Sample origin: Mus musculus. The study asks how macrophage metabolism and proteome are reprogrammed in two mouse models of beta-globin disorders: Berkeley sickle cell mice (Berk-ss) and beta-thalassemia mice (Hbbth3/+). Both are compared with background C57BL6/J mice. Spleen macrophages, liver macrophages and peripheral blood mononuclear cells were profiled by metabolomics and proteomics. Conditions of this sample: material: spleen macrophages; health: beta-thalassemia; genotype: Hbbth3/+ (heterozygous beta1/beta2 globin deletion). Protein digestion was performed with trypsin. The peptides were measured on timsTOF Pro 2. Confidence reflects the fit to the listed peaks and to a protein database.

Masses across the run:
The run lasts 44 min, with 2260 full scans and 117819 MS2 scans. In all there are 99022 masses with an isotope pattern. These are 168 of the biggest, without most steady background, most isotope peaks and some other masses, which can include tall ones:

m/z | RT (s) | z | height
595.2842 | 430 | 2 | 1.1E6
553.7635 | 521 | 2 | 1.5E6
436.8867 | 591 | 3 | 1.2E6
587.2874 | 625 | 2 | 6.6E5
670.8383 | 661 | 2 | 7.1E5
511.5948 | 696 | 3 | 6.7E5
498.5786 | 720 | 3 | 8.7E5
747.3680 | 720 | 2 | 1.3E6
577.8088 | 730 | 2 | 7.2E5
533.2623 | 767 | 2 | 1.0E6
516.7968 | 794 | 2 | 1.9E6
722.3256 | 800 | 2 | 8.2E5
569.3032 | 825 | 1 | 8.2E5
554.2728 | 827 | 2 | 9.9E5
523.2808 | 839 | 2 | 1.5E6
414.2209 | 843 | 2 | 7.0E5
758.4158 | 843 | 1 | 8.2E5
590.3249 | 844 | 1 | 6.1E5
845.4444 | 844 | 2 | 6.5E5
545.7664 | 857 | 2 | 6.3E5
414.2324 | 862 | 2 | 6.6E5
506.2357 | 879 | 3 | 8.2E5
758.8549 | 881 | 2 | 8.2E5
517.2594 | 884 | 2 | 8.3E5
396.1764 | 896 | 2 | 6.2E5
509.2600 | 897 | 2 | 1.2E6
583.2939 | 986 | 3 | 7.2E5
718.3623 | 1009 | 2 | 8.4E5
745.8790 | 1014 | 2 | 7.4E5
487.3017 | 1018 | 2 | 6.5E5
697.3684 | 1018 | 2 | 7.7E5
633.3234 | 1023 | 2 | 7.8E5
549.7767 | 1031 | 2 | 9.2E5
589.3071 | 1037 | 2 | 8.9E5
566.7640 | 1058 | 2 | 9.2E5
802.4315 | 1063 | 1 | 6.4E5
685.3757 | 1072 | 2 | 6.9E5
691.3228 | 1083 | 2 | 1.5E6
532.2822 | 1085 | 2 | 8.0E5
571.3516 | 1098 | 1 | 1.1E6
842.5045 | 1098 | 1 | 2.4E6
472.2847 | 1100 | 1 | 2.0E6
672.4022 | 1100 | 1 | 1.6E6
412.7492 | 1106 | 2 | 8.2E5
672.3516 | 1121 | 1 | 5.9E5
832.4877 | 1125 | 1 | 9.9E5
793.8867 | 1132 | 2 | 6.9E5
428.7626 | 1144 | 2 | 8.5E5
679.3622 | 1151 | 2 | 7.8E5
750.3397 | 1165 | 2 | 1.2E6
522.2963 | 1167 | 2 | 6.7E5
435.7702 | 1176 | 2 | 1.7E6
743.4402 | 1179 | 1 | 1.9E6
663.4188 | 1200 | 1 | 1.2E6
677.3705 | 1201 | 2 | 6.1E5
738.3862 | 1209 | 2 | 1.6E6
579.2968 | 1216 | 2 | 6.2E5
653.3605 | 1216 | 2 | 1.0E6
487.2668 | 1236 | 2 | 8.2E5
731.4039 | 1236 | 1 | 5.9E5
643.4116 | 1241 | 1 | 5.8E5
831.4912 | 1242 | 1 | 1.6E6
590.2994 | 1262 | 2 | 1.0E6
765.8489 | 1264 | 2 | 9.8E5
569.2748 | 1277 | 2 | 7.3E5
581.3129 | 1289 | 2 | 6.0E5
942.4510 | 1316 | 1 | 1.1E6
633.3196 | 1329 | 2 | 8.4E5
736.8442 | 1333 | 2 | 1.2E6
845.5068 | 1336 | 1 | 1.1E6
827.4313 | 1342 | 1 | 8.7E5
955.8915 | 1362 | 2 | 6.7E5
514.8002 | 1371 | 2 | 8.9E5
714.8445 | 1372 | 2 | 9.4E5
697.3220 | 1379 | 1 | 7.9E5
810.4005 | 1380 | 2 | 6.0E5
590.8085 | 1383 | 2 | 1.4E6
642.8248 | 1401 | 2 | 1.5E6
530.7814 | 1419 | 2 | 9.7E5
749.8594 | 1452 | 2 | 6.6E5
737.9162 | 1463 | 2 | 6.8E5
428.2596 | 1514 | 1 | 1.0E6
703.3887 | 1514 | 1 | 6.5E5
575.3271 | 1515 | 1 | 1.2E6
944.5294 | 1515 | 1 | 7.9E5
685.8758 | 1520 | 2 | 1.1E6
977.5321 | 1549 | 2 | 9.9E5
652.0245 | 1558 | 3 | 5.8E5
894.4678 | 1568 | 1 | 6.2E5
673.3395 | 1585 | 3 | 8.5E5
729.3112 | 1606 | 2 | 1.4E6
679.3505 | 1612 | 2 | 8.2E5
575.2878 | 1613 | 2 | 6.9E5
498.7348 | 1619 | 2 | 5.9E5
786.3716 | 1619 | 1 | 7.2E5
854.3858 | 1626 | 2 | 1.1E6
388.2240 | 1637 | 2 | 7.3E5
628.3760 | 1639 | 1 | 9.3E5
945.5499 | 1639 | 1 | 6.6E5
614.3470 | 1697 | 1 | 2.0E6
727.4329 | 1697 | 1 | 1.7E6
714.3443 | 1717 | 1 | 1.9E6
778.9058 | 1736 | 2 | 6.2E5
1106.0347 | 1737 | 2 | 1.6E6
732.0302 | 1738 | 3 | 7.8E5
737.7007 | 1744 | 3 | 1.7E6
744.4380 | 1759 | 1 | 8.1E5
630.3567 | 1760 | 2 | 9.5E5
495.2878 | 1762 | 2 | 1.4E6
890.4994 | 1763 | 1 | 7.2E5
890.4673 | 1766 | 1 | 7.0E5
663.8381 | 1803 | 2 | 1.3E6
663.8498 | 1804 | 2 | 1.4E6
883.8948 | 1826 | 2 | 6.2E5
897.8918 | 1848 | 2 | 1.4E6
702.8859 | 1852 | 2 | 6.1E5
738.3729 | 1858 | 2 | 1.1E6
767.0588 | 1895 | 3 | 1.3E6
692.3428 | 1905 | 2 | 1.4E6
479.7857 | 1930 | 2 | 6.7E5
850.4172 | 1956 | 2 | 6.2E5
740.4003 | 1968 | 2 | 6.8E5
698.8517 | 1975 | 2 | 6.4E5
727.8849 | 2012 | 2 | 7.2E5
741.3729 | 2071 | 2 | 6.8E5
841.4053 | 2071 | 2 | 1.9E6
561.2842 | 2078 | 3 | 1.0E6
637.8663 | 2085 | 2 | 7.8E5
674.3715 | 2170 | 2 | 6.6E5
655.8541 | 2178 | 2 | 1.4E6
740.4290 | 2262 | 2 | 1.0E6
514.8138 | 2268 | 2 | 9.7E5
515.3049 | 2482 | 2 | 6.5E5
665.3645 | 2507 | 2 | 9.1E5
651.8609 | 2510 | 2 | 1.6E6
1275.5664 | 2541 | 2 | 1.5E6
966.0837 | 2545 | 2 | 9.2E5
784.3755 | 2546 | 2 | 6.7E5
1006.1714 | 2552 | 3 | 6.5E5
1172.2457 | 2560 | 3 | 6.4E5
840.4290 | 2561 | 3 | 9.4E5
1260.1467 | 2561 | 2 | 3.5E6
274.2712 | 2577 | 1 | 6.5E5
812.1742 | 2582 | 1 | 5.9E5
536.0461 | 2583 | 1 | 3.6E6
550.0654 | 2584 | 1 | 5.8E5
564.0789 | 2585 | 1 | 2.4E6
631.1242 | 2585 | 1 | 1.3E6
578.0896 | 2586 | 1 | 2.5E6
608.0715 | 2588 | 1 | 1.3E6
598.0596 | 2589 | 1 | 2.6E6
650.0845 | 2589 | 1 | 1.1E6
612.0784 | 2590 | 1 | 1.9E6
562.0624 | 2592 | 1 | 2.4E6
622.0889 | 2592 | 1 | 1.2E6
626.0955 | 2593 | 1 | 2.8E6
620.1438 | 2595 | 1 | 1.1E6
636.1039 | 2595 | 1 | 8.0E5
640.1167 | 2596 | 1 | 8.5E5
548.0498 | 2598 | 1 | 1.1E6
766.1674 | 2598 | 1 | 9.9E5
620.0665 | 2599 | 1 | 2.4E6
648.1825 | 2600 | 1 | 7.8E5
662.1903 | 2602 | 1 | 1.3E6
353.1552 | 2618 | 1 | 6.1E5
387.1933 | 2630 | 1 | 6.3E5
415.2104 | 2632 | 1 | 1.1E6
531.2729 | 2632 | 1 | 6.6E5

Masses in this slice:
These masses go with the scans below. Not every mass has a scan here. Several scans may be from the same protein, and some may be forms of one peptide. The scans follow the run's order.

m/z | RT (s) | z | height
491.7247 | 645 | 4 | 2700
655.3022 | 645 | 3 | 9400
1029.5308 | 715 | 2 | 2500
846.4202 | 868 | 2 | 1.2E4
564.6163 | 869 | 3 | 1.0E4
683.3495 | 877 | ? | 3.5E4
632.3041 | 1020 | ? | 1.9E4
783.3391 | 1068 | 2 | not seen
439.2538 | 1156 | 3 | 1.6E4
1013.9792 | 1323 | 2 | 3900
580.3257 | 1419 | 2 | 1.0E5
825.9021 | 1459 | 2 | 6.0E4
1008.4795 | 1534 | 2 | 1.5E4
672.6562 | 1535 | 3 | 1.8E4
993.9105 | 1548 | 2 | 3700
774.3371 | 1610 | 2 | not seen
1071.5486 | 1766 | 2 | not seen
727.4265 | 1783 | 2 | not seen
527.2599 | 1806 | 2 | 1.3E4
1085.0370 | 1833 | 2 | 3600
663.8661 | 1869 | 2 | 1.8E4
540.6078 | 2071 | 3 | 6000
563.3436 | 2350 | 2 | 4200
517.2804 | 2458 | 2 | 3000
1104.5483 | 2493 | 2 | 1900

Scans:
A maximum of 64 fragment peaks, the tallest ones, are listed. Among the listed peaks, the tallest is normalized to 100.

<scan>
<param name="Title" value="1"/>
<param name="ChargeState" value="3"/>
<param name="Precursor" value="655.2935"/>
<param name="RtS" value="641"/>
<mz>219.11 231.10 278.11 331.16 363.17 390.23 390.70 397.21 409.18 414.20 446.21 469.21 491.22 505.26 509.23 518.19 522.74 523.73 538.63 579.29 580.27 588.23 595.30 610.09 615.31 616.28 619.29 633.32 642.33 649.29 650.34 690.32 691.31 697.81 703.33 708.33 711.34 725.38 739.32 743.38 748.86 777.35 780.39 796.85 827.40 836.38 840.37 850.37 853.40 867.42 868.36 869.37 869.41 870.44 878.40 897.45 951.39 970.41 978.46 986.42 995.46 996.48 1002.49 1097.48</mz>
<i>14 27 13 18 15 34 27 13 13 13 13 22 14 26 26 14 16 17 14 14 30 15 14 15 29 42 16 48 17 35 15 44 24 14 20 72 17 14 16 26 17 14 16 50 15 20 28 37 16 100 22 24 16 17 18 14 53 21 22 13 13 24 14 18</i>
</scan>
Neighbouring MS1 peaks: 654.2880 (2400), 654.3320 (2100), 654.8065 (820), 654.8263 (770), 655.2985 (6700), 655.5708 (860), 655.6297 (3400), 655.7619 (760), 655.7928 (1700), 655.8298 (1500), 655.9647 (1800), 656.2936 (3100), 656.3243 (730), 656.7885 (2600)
Proposed sequence: EELHAQC[+57.0215]TQSFQDKDK, high, 99%
From: Caspase recruitment domain-containing protein 9 (Card9, A2AIV8)
Ions assigned: a2 = 231.10; int QSF = 363.17; y3 = 390.23; y6 2+ = 390.70; b4-H2O = 491.22; y4 = 505.26; b4 = 509.23; b5 = 580.27; y5-H2O = 615.31; y5 = 633.32; parent-H2O 3+ = 649.29; b6-H2O = 690.32; b6-NH3 = 691.31; b6 = 708.33; y6 = 780.39; y13 2+ = 796.85; y14 2+ = 853.40; y7 = 867.42; b7 = 868.36; b7 M+1 = 869.37; b8-H2O = 951.39; y8-NH3 = 978.46; y8 = 995.46; b9 = 1097.48

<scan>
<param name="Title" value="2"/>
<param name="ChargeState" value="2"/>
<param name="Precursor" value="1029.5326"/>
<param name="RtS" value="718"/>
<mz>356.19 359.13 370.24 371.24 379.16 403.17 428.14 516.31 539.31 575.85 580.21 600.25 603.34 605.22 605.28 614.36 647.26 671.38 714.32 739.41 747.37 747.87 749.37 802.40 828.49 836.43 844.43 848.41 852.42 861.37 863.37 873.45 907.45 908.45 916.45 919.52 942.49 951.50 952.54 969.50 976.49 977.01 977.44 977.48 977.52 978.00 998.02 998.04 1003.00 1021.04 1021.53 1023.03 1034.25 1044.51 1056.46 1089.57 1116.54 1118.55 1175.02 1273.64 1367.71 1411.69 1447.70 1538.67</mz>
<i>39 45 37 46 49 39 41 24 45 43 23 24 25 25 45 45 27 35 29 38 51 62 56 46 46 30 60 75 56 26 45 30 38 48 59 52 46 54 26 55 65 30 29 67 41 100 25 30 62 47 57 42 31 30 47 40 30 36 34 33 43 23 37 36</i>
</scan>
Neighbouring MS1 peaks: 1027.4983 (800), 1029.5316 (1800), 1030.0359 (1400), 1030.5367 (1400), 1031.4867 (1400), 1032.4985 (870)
Proposed sequence: LLQTTNNSPM[+15.9949]NSKPQQIK, fairly high, 90%
From: GTP-binding protein 1 (Gtpbp1, O08582)
Ions assigned: int PM[+15.9949]N = 359.13; y3-H2O = 370.24; y4 = 516.31; b5-H2O = 539.31; b6 = 671.38; y7 = 828.49; y15 2+ = 852.42; y16-H2O 2+ = 907.45; y16 2+ = 916.45; b9-H2O = 951.50; b9 = 969.50; parent-NH3 2+ = 1021.04; y9 = 1089.57; b10 = 1116.54; y11 = 1273.64

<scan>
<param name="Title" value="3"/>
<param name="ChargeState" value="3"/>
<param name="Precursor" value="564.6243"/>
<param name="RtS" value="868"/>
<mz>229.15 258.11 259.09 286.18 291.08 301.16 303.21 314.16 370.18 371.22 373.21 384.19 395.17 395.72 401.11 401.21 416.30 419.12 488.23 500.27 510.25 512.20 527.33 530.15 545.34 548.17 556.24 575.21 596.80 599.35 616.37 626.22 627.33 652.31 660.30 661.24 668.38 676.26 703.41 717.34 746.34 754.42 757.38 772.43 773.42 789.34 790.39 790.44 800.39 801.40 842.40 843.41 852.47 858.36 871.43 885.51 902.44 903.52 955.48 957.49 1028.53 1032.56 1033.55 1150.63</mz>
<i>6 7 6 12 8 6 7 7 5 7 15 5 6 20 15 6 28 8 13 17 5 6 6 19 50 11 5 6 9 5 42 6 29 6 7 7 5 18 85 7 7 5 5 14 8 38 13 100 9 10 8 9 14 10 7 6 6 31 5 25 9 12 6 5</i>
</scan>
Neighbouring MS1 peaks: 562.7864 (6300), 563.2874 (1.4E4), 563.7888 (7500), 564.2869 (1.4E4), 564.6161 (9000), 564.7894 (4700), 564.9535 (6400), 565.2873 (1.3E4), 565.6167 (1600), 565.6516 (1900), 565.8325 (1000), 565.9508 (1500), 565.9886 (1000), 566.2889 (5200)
Proposed sequence: LKEEC[+57.0215]ELSSAELKR, high, 99%
From: Caspase recruitment domain-containing protein 9 (Card9, A2AIV8)
Ions assigned: int EE = 259.09; y2-NH3 = 286.18; y2 = 303.21; b3 = 371.22; b6 2+ = 395.17; y7 2+ = 395.72; int EEC[+57.0215]-H2O = 401.11; y3 = 416.30; int EEC[+57.0215] = 419.12; b4 = 500.27; y4-H2O = 527.33; y4 = 545.34; int EEC[+57.0215]E = 548.17; y10 2+ = 596.80; y5-NH3 = 599.35; y5 = 616.37; y11-H2O 2+ = 652.31; b5 = 660.30; y6 = 703.41; y12-NH3 2+ = 717.34; y7-H2O = 772.43; y7-NH3 = 773.42; b6 = 789.34; y7 = 790.44; y8-H2O = 885.51; b7 = 902.44; y8 = 903.52; y9 = 1032.56

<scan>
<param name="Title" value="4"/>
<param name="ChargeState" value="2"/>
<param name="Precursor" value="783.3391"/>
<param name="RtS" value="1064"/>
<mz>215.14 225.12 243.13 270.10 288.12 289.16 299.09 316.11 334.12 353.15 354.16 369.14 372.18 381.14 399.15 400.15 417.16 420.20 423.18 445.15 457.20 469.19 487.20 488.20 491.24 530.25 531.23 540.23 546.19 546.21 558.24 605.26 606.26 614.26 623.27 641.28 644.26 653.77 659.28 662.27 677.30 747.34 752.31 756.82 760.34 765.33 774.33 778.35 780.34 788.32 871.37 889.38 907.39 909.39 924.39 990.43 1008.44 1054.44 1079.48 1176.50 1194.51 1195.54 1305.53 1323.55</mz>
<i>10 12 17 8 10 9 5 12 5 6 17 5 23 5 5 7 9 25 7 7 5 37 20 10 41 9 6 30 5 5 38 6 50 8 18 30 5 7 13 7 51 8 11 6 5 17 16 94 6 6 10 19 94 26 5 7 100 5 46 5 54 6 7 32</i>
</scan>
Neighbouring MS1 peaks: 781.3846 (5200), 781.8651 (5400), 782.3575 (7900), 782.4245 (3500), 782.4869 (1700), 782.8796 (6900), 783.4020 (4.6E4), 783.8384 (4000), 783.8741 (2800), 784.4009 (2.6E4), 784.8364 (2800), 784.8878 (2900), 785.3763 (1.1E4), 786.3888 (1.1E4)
Proposed sequence: ELEDATETADAMNR, high, 99%
From: Myosin-9 (Myh9, Q8VDD5)
Ions assigned: a2 = 215.14; b2-H2O = 225.12; b2 = 243.13; y2 = 289.16; int EDA = 316.11; b3-H2O = 354.16; b3 = 372.18; int EDAT = 417.16; y3 = 420.20; b4-H2O = 469.19; b4 = 487.20; y4 = 491.24; a5 = 530.25; y10-H2O 2+ = 531.23; b5-H2O = 540.23; b5 = 558.24; y5 = 606.26; b6-H2O = 641.28; y12-NH3 2+ = 653.77; b6 = 659.28; y12 2+ = 662.27; y6 = 677.30; y7-H2O = 760.34; parent-H2O 2+ = 774.33; y7 = 778.35; b7 = 788.32; b8-H2O = 871.37; b8 = 889.38; y8 = 907.39; y9-H2O = 990.43; y9 = 1008.44; y10 = 1079.48; y11-H2O = 1176.50; y11 = 1194.51; y12-H2O = 1305.53; y12 = 1323.55

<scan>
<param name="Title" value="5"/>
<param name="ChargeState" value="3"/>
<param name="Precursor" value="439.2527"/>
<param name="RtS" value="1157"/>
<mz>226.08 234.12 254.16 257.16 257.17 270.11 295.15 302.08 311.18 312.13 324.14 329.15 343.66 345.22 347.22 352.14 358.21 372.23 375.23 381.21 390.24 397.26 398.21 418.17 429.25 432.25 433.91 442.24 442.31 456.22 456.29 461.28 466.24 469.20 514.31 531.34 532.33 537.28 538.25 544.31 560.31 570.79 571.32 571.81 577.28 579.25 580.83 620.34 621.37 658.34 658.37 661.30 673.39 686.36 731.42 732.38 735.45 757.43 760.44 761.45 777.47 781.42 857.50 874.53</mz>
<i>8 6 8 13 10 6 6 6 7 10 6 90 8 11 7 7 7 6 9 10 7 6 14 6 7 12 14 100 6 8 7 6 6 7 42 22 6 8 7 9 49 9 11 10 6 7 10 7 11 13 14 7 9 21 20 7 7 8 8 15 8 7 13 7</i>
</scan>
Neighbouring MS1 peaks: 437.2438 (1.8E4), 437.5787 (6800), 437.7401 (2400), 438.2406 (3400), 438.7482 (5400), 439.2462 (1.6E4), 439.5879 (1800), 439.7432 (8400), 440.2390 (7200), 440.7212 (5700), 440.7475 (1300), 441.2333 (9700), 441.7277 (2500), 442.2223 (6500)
Proposed sequence: RGDLPFVVTRR, high, 99%
From: Myosin-9 (Myh9, Q8VDD5)
Ions assigned: y4-H2O 2+ = 257.17; b3-NH3 = 312.13; b3 = 329.15; int LPF = 358.21; y7-NH3 2+ = 429.25; b4 = 442.24; y4-NH3 = 514.31; y4 = 531.34; b10 2+ = 571.32; y10-NH3 2+ = 571.81; a6 = 658.37; b6 = 686.36; y6-NH3 = 760.44; y6 = 777.47; y7-NH3 = 857.50; y7 = 874.53

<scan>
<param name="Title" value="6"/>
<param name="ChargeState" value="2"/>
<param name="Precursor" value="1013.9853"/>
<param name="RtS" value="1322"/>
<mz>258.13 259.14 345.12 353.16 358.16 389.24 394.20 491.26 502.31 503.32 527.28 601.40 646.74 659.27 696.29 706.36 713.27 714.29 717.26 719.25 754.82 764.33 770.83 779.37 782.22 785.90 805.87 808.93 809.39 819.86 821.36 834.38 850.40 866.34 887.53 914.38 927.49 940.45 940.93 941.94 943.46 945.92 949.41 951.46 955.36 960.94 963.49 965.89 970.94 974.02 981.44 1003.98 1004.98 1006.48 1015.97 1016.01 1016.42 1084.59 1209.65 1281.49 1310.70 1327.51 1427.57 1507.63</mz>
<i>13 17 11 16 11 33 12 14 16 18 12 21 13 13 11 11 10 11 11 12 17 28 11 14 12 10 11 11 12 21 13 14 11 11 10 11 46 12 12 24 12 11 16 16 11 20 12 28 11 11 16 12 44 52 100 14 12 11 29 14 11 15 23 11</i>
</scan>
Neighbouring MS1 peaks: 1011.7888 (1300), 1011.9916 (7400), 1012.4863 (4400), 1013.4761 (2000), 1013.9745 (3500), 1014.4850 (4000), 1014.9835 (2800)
Proposed sequence: VNEDSGDTHGEDAVVILEK, fairly high, 90%
From: m7GpppX diphosphatase (Dcps, Q9DAR7)
Ions assigned: y3 = 389.24; y4 = 502.31; y5 = 601.40; b7 = 717.26; b15-NH3 2+ = 754.82; b16 2+ = 819.86; y16-NH3 2+ = 834.38; b18 2+ = 940.93; b9 = 955.36; parent-H2O 2+ = 1004.98; y11 = 1209.65; y12 = 1310.70; b13 = 1327.51; b15-H2O = 1507.63

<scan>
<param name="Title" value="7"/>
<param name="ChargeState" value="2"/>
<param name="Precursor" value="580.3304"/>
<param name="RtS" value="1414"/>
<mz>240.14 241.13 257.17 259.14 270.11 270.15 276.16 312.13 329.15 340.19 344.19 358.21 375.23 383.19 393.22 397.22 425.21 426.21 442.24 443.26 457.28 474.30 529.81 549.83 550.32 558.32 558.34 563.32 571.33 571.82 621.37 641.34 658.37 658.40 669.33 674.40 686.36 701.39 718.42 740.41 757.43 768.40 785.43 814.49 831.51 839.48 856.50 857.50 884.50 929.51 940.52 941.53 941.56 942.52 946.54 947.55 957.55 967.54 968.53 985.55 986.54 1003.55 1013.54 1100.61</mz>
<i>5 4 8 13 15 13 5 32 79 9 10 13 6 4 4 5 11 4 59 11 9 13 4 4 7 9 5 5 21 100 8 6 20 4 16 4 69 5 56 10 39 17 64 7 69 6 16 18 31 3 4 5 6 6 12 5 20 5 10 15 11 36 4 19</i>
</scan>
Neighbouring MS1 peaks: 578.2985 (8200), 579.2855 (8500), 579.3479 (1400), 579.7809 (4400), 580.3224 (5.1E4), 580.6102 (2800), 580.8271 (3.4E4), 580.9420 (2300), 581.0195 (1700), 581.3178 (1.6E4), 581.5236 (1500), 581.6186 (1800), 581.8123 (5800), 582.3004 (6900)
Against scan 5, the neutral mass is about 156.09 Da lighter. The peaks in common include scan 5's b3, b4 and b6. Shifted by that mass: that scan's y6 to 621.37 (y5 here).
Proposed sequence: RGDLPFVVTR, high, 99%
From: Myosin-9 (Myh9, Q8VDD5)
Ions assigned: y2-NH3 = 259.14; b5 2+ = 270.15; y2 = 276.16; b3-NH3 = 312.13; b3 = 329.15; int PFV = 344.19; y3-NH3 = 358.21; y3 = 375.23; int GDLP = 383.19; b7 2+ = 393.22; b4-NH3 = 425.21; b4 = 442.24; int PFVV = 443.26; y4-NH3 = 457.28; y4 = 474.30; parent-H2O 2+ = 571.33; parent-NH3 2+ = 571.82; y5 = 621.37; a6 = 658.37; b6-NH3 = 669.33; b6 = 686.36; y6-NH3 = 701.39; y6 = 718.42; a7 = 757.43; b7-NH3 = 768.40; b7 = 785.43; y7 = 831.51; a8 = 856.50; b8 = 884.50; y8-NH3 = 929.51; y8 = 946.54; a9 = 957.55; b9-H2O = 967.54; b9 = 985.55; y9 = 1003.55

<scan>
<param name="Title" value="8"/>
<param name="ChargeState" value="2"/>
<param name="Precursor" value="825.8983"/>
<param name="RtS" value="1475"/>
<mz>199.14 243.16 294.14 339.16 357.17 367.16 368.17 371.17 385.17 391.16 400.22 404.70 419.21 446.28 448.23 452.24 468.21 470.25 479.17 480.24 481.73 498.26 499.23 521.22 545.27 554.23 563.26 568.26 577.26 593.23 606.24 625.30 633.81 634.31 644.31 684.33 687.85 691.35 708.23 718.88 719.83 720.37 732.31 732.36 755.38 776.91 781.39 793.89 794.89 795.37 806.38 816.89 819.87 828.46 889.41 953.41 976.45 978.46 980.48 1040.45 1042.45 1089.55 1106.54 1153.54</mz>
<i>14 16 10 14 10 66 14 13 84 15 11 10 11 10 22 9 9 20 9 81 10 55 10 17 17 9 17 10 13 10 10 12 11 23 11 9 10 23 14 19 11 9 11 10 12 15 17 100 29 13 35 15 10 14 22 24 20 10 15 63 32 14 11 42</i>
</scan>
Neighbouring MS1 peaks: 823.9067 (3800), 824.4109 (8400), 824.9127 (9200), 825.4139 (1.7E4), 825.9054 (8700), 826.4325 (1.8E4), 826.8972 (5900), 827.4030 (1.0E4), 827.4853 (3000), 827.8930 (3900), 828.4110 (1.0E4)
Proposed sequence: [-17.0265]-QTATILSM[+15.9949]DKDC[+57.0215]LR, high, 99%
From: GTP-binding protein 1 (Gtpbp1, O08582)
Ions assigned: b4-H2O = 367.16; b4 = 385.17; int M[+15.9949]DK = 391.16; y3 = 448.23; y7-H2O 2+ = 468.21; b5-H2O = 480.24; b5 = 498.26; y9-CH4SO 2+ = 545.27; y4 = 563.26; y9-H2O 2+ = 568.26; y9 2+ = 577.26; y10-NH3 2+ = 625.30; y10 2+ = 633.81; y11 2+ = 684.33; y5 = 691.35; parent-CH4SO 2+ = 793.89; y6 = 806.38; parent-H2O 2+ = 816.89; y7-CH4SO = 889.41; y7 = 953.41; y8-CH4SO = 976.45; y8 = 1040.45; y9 = 1153.54

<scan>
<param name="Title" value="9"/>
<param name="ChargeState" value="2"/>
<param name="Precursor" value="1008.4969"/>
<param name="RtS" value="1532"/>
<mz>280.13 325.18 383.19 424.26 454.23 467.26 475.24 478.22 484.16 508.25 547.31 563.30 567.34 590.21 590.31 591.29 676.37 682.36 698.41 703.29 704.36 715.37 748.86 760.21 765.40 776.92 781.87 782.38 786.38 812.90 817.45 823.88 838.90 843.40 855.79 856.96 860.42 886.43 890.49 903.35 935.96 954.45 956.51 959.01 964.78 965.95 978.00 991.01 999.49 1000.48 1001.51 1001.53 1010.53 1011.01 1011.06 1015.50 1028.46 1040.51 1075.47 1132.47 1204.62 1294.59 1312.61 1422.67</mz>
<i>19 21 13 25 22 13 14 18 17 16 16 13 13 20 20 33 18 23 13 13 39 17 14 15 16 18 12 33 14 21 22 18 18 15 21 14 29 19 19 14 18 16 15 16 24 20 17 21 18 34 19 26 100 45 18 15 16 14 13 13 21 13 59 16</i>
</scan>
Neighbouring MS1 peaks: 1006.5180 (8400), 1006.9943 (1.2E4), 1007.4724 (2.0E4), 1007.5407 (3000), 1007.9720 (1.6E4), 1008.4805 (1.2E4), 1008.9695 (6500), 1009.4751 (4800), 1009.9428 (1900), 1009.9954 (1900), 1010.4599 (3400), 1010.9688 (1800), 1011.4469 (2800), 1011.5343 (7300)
Proposed sequence: APEGVHLIC[+57.0215]YSQGGLVC[+57.0215]R, fairly high, 90%
From: Lysosomal thioesterase PPT2 (Ppt2, O35448)
Ions assigned: b3-H2O = 280.13; b5 = 454.23; y4 = 547.31; b6 = 591.29; b7 = 704.36; y13 2+ = 781.87; b8 = 817.45; parent-H2O 2+ = 999.49; y11-H2O = 1294.59; y11 = 1312.61

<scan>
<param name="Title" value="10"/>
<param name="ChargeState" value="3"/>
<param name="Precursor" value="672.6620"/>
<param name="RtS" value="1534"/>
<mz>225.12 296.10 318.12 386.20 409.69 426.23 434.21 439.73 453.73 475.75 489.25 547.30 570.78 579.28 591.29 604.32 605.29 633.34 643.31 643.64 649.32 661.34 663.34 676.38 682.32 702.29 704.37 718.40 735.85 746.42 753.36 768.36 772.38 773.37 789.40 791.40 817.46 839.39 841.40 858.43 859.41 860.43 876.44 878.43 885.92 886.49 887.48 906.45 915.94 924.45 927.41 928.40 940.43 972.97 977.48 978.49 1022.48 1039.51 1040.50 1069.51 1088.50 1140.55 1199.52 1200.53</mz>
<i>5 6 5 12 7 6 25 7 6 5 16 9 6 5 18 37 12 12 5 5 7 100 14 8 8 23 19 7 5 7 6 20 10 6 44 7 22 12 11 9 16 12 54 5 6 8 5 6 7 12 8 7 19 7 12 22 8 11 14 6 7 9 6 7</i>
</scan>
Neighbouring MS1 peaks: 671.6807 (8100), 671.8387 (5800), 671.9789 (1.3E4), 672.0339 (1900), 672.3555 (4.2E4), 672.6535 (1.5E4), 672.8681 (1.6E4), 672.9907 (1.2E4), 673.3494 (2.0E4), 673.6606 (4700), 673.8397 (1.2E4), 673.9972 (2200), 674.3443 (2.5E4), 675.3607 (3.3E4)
Same neutral mass as scan 9, at another charge and at about the same time. Shared peaks include scan 9's b6, b7, b8 and y4.
Proposed sequence: APEGVHLIC[+57.0215]YSQGGLVC[+57.0215]R, high, 99%
From: Lysosomal thioesterase PPT2 (Ppt2, O35448)
Ions assigned: y2-NH3 = 318.12; y3 = 434.21; b9 2+ = 489.25; y4 = 547.30; b10 2+ = 570.78; b6 = 591.29; y5 = 604.32; b11-H2O 2+ = 605.29; int PEGVHL = 633.34; y6 = 661.34; a7 = 676.38; b7 = 704.37; y7-NH3 = 772.38; y13-NH3 2+ = 773.37; y7 = 789.40; b8 = 817.46; y8-H2O = 858.43; y8-NH3 = 859.41; y8 = 876.44; y16 2+ = 924.45; y17 2+ = 972.97; b9 = 977.48; y9-NH3 = 1022.48; y9 = 1039.51; b10 = 1140.55; y10 = 1199.52; y10 M+1 = 1200.53

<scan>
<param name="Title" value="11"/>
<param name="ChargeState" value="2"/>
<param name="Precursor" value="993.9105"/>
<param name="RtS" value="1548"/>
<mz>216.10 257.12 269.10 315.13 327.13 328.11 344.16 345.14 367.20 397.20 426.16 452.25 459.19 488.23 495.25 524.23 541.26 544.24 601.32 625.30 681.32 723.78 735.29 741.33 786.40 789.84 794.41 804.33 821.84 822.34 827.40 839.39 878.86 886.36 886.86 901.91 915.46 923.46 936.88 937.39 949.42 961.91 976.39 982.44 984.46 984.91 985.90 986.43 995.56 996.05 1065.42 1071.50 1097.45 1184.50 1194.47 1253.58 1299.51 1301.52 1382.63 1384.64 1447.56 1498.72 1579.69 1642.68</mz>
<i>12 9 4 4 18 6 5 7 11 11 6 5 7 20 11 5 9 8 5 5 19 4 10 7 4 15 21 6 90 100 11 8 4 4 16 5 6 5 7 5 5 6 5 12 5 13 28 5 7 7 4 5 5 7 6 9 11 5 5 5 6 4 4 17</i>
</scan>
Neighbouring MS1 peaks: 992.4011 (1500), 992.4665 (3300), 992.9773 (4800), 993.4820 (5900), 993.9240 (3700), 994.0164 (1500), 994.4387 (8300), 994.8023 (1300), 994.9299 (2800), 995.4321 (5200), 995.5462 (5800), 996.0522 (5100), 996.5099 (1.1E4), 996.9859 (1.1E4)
Proposed sequence: NTEPVM[+15.9949]DSDGSFFM[+15.9949]YSK, high, 99%
Ions assigned: b2 = 216.10; b3-H2O = 327.13; b3-NH3 = 328.11; int PVM[+15.9949] = 344.16; b3 = 345.14; y3 = 397.20; int PVM[+15.9949]D = 459.19; b5-NH3 = 524.23; b5 = 541.26; y4 = 544.24; y12 2+ = 723.78; y14-CH4SO 2+ = 789.84; y14 2+ = 821.84; y14 2+ M+1 = 822.34; y15 2+ = 886.36; y16 2+ = 936.88; parent-CH4SO 2+ = 961.91; y8 = 982.44; parent-H2O 2+ = 984.91; y9 = 1097.45; y10 = 1184.50; y11 = 1299.51; y14 = 1642.68

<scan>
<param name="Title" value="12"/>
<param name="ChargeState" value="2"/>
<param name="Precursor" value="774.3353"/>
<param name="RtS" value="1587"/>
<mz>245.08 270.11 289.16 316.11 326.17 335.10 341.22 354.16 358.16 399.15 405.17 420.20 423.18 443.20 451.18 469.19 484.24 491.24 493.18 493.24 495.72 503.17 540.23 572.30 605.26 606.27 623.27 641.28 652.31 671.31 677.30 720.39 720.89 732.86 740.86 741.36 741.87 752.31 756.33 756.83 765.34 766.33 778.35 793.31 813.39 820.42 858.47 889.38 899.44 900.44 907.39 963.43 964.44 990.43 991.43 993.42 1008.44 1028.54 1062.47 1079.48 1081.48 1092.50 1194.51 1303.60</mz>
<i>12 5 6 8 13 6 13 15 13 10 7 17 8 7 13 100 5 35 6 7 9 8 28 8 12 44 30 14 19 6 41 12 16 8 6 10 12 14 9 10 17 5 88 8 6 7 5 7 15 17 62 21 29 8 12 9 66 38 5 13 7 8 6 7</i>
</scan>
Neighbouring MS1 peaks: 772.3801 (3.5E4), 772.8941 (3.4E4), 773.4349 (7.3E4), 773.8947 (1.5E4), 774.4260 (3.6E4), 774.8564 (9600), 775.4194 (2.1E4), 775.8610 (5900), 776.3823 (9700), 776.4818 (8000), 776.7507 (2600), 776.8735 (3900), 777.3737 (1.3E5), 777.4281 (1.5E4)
Relative to scan 4, the neutral mass is about 18.01 Da lighter. Recurring here: scan 4's y4, y5, y6, y7, y8, y9, y10 and y11. Moved by the same mass: scan 4's b3 to 354.16, b4 to 469.19, b5 to 540.23, b6 to 641.28.
Proposed sequence: [-18.0106]-ELEDATETADAMNR, medium, 75%
From: Myosin-9 (Myh9, Q8VDD5), if the peptide is right
Ions assigned: int ED = 245.08; y2 = 289.16; int EDA = 316.11; a3 = 326.17; b3 = 354.16; int LED = 358.16; y3 = 420.20; b4-H2O = 451.18; b4 = 469.19; y4 = 491.24; y9-H2O 2+ = 495.72; b5 = 540.23; y5 = 606.27; b6-H2O = 623.27; b6 = 641.28; y6 = 677.30; b7-H2O = 752.31; y7 = 778.35; y8-H2O = 889.38; y8 = 907.39; y9-H2O = 990.43; y9 = 1008.44; y10 = 1079.48; y11 = 1194.51

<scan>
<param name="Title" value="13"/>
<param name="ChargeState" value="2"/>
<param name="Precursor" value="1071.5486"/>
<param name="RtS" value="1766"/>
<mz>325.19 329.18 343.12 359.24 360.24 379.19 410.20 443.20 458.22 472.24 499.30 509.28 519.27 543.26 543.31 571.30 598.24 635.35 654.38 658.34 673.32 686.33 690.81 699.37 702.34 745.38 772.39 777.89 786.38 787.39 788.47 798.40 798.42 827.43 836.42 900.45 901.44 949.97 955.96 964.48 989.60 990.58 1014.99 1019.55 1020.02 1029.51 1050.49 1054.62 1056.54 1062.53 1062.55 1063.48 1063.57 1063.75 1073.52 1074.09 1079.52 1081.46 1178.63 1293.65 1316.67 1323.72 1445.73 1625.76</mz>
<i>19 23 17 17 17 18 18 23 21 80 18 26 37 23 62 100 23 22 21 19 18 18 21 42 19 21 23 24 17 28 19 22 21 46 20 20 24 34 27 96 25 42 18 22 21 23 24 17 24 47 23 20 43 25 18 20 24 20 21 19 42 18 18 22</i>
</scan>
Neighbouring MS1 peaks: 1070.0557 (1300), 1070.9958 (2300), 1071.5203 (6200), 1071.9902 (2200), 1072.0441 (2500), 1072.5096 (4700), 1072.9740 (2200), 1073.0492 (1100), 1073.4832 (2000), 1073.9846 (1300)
Proposed sequence: ITQEVQGAHDGGVFALC[+57.0215]ALR, high, 99%
From: Echinoderm microtubule-associated protein-like 2 (Eml2, Q7TNG5)
Ions assigned: b3-H2O = 325.19; y3 = 359.24; int TQEV = 458.22; b4 = 472.24; y4 = 519.27; y12 2+ = 658.34; b6 = 699.37; y15-NH3 2+ = 777.89; y15 2+ = 786.38; b8 = 827.43; y17 2+ = 900.45; y18-NH3 2+ = 955.96; b9 = 964.48; y19 2+ = 1014.99; parent-H2O 2+ = 1062.53; y10 = 1063.57; b10 = 1079.52

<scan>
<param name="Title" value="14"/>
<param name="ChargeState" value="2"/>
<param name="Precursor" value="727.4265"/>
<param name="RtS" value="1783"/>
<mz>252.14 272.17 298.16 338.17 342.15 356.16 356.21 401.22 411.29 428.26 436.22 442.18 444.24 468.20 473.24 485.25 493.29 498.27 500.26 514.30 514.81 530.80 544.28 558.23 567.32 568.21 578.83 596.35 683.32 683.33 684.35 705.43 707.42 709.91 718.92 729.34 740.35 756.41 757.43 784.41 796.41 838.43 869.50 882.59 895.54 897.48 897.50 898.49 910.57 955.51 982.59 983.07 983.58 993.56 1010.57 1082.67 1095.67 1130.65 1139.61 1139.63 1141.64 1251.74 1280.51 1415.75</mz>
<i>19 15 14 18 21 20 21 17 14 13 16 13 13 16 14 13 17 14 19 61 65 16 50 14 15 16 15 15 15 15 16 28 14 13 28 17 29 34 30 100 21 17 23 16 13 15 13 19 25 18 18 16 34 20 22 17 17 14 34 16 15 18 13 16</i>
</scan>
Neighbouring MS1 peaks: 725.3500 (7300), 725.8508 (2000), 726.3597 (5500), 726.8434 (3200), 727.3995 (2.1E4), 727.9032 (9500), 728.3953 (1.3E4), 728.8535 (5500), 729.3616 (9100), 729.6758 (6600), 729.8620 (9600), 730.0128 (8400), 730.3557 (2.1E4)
Proposed sequence: ALLELLTRPGNTR, fairly high, 90%
From: ArfGAP with dual PH domains 1 (Adap1, E9PY16)
Ions assigned: y7 2+ = 401.22; y9 2+ = 514.30; y9 2+ M+1 = 514.81; y5 = 544.28; y10 2+ = 578.83; parent-NH3 2+ = 718.92; y7-NH3 = 784.41; y8-NH3 = 897.50; b8 = 910.57; y9-NH3 = 1010.57; y10-NH3 = 1139.61; y11-H2O = 1251.74

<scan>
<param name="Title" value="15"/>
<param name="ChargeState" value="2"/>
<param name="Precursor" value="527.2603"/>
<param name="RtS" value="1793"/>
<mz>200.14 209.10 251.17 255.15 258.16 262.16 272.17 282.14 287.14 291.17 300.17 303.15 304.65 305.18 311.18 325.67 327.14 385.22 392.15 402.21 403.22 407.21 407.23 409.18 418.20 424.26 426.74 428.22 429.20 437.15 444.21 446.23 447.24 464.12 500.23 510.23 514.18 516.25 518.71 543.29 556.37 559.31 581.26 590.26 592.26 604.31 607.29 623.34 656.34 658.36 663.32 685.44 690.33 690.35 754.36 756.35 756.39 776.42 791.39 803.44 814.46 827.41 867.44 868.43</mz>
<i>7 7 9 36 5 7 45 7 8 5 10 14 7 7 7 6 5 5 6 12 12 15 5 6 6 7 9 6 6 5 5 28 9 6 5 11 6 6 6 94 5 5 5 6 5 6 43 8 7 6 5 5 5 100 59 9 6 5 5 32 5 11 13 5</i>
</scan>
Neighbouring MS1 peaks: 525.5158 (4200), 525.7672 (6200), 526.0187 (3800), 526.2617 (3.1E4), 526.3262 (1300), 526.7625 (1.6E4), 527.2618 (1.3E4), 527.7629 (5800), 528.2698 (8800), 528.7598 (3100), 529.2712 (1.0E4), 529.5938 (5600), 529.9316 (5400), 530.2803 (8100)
Proposed sequence: WLFPTSM[+15.9949]R, high, 99%
From: Lysosomal thioesterase PPT2 (Ppt2, O35448)
Ions assigned: y2-CH4SO = 258.16; a2 = 272.17; b2 = 300.17; y3-NH3 = 392.15; y3 = 409.18; b3 = 447.24; y4 = 510.23; y5-CH4SO = 543.29; y5-NH3 = 590.26; y5 = 607.29; y6-CH4SO = 690.35; y6 = 754.36; y7-CH4SO = 803.44; y7 = 867.44

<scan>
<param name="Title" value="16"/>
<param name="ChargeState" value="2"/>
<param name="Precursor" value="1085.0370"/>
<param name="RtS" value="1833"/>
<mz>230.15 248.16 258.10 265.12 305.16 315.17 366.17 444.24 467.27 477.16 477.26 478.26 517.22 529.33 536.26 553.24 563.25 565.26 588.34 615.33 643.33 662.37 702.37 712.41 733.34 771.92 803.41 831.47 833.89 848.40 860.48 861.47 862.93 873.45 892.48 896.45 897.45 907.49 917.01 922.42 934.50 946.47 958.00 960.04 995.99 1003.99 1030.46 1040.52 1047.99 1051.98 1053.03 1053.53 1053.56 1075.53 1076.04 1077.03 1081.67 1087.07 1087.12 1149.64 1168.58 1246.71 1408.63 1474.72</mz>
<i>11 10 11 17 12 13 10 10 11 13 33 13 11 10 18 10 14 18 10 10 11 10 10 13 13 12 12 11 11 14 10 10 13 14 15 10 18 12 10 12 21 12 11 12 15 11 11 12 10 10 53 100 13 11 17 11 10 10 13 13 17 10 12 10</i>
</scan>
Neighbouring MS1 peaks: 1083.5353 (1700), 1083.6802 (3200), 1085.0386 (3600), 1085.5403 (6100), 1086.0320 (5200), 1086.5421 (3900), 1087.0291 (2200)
Proposed sequence: C[+39.9949]LAVHPDM[+15.9949]VTIATGQVAGTTK, very low, 25%
From: Echinoderm microtubule-associated protein-like 2 (Eml2, Q7TNG5), if the peptide is right
Ions assigned: y2-H2O = 230.15; y2 = 248.16; y5 = 477.26; b10-H2O 2+ = 553.24; y13-NH3 2+ = 615.33; b14 2+ = 733.34; y16 2+ = 803.41; y17-H2O 2+ = 862.93; parent-CH4SO 2+ = 1053.03; parent-CH4SO 2+ M+1 = 1053.53; parent-H2O 2+ = 1076.04; y13 = 1246.71; b13 = 1408.63

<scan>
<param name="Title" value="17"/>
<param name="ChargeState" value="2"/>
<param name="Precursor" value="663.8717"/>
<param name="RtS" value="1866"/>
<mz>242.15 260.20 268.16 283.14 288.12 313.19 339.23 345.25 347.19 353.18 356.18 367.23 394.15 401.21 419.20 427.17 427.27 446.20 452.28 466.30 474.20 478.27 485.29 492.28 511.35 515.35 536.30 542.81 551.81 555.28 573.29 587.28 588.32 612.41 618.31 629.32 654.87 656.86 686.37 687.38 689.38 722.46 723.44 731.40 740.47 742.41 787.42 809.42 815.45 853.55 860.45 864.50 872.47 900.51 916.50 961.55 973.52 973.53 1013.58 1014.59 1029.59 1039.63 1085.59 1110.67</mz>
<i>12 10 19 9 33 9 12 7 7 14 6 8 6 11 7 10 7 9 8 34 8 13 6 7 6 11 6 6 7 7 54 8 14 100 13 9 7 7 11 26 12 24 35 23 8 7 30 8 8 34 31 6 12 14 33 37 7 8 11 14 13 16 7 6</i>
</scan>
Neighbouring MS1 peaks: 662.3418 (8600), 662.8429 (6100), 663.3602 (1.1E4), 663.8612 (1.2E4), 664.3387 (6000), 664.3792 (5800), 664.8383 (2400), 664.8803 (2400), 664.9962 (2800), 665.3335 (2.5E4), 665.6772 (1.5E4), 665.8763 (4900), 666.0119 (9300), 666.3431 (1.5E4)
Proposed sequence: TDAWLQPGIVVK, high, 99%
From: DNA/RNA-binding protein KIN17 (Kin, Q8K339)
Ions assigned: int PGI = 268.16; int QPG = 283.14; b3 = 288.12; y3 = 345.25; int PGIVV = 466.30; b4 = 474.20; y5 = 515.35; b5 = 587.28; y6 = 612.41; parent-H2O 2+ = 654.87; y7-NH3 = 723.44; y7 = 740.47; y8 = 853.55; y9 = 1039.63; y10 = 1110.67
Probable second peptide in the scan: AVAALLTIPEAEK, 2+, precursor 663.37. Ions: b3 = 242.15; b4 = 313.19; y5 = 573.29; y6 = 686.37; y7 = 787.42; y8 = 900.51; y9 = 1013.58

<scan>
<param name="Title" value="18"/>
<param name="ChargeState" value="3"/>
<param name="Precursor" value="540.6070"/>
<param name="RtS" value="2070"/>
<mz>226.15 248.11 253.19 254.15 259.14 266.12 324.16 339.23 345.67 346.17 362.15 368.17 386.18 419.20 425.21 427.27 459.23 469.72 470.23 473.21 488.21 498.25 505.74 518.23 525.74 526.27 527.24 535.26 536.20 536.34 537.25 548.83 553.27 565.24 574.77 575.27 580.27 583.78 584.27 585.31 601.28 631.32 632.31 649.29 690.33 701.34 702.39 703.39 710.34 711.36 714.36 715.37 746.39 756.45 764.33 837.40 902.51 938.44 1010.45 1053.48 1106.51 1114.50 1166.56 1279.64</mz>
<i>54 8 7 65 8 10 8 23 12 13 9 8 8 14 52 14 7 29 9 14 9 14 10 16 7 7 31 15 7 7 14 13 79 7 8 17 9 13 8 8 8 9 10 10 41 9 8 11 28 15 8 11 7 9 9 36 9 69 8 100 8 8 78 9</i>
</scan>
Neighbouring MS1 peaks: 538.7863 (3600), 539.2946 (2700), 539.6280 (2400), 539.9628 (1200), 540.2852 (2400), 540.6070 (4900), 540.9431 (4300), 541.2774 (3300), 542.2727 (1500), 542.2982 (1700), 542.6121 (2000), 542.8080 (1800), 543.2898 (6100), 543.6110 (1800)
Proposed sequence: no confident match

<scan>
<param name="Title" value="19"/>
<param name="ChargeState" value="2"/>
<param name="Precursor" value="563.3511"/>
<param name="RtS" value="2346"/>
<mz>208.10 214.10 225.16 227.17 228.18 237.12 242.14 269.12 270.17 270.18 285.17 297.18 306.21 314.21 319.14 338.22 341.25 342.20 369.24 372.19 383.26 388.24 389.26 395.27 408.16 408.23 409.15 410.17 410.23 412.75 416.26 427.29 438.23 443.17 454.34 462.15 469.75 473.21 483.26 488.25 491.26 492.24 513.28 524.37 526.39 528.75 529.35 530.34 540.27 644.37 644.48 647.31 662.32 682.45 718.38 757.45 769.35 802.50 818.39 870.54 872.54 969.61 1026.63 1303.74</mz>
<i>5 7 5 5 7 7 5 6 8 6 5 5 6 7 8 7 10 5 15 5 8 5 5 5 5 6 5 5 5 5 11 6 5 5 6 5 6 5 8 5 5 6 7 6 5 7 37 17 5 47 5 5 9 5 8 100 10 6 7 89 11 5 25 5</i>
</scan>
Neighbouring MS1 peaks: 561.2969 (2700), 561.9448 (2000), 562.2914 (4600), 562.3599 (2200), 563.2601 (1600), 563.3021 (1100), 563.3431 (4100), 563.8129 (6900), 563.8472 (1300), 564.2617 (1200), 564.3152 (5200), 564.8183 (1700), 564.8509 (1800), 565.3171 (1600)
Proposed sequence: VGVLLDILQR, high, 99%
From: Caspase recruitment domain-containing protein 9 (Card9, A2AIV8)
Ions assigned: int LL = 227.17; int GVL = 270.18; y2-H2O = 285.17; a4 = 341.25; b4 = 369.24; y3 = 416.26; y4 = 529.35; y5 = 644.37; y6 = 757.45; y7 = 870.54; y8 = 969.61; y9 = 1026.63

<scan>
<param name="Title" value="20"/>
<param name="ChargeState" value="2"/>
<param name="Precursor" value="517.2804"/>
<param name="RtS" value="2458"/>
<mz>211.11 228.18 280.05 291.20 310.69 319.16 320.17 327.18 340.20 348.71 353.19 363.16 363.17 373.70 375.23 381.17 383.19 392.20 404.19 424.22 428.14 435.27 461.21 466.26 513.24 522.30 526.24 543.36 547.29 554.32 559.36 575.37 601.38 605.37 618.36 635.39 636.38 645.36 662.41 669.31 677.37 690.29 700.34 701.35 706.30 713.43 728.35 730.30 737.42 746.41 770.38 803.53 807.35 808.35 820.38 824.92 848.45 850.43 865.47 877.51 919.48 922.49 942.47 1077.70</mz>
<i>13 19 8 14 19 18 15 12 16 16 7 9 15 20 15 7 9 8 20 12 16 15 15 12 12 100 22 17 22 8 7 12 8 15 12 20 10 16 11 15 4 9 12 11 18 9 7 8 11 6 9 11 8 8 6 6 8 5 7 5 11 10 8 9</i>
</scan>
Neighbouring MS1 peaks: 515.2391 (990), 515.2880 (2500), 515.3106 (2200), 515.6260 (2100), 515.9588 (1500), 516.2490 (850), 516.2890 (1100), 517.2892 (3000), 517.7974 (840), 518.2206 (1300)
Proposed sequence: [-17.0265]-QVSTIFSLR, fairly high, 95%
From: Caspase recruitment domain-containing protein 9 (Card9, A2AIV8)
Ions assigned: b2 = 211.11; y3 = 375.23; y4 = 522.30; y5-NH3 = 618.36; y5 = 635.39; b7-H2O = 728.35

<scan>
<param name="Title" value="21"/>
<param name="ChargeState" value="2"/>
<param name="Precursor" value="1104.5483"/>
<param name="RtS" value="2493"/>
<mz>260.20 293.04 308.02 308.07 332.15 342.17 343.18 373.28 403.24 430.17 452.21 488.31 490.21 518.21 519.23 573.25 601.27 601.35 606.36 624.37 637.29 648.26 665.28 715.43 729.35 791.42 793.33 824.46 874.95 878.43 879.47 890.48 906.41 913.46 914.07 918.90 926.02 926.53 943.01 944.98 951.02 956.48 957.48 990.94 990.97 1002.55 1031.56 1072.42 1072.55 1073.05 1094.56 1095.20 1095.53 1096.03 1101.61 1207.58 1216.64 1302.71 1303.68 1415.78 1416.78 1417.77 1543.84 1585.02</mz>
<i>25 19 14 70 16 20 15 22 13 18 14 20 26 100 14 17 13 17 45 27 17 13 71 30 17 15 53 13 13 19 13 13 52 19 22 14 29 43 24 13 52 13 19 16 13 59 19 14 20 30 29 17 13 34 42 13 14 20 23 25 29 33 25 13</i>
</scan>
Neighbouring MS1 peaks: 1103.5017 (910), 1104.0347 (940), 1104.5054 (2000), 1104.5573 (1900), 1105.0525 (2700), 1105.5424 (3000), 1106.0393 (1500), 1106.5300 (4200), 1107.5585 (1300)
Proposed sequence: M[+15.9949]C[+57.0215]PIFQISNVTGENLDLLK, high, 99%
From: GTP-binding protein 1 (Gtpbp1, O08582)
Ions assigned: y2 = 260.20; b2 = 308.07; y3 = 373.28; y4 = 488.31; b4 = 518.21; a5 = 637.29; b5 = 665.28; y6 = 715.43; b6 = 793.33; a7 = 878.43; b7 = 906.41; y17 2+ = 951.02; y9 = 1002.55; parent-NH3 2+ = 1096.03; y10 = 1101.61; y12 = 1302.71; y13 = 1415.78; y13 M+1 = 1416.78; y14 = 1543.84

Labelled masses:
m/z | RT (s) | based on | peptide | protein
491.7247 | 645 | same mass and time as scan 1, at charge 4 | EELHAQC[+57.0215]TQSFQDKDK | Card9
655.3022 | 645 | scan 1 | EELHAQC[+57.0215]TQSFQDKDK | Card9
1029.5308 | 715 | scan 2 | LLQTTNNSPM[+15.9949]NSKPQQIK | Gtpbp1
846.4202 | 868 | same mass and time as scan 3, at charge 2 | LKEEC[+57.0215]ELSSAELKR | Card9
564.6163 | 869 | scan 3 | LKEEC[+57.0215]ELSSAELKR | Card9
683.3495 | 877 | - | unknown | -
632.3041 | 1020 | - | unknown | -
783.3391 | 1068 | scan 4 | ELEDATETADAMNR | Myh9
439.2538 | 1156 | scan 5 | RGDLPFVVTRR | Myh9
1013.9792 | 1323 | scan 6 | VNEDSGDTHGEDAVVILEK | Dcps
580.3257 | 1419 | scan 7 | RGDLPFVVTR | Myh9
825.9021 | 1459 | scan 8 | [-17.0265]-QTATILSM[+15.9949]DKDC[+57.0215]LR | Gtpbp1
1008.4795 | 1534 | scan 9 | APEGVHLIC[+57.0215]YSQGGLVC[+57.0215]R | Ppt2
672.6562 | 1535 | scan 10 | APEGVHLIC[+57.0215]YSQGGLVC[+57.0215]R | Ppt2
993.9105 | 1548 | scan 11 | NTEPVM[+15.9949]DSDGSFFM[+15.9949]YSK | -
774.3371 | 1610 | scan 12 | [-18.0106]-ELEDATETADAMNR (uncertain) | Myh9, if the peptide is right
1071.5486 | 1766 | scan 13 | ITQEVQGAHDGGVFALC[+57.0215]ALR | Eml2
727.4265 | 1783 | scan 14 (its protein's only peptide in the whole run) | ALLELLTRPGNTR | Adap1 (rests on one peptide)
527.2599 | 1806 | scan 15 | WLFPTSM[+15.9949]R | Ppt2
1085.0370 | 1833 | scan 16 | C[+39.9949]LAVHPDM[+15.9949]VTIATGQVAGTTK (only a guess) | Eml2, if the peptide is right
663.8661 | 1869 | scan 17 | TDAWLQPGIVVK | Kin
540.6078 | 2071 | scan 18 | unknown | -
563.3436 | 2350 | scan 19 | VGVLLDILQR | Card9
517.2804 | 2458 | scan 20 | [-17.0265]-QVSTIFSLR | Card9
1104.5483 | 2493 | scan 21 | M[+15.9949]C[+57.0215]PIFQISNVTGENLDLLK | Gtpbp1

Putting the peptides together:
- Scans 1, 3, 19 and 20: 4 peptides of Caspase recruitment domain-containing protein 9 (Card9, A2AIV8). These scans cover residues 61-70, 164-177, 297-305 and 365-380 of its 536 residues.
- Scans 2, 8 and 21: 3 peptides of GTP-binding protein 1 (Gtpbp1, O08582). These scans cover residues 359-377, 520-533 and 573-590 of its 668 residues.
- Scans 4, 5 and 7: 3 peptides of Myosin-9 (Myh9, Q8VDD5). These scans cover residues 1899-1912 and 1923-1933 of its 1960 residues. Scan 12 may belong here too.
- Scans 9, 10 and 15: 2 peptides of Lysosomal thioesterase PPT2 (Ppt2, O35448). These scans cover residues 101-118 and 151-158 of its 302 residues.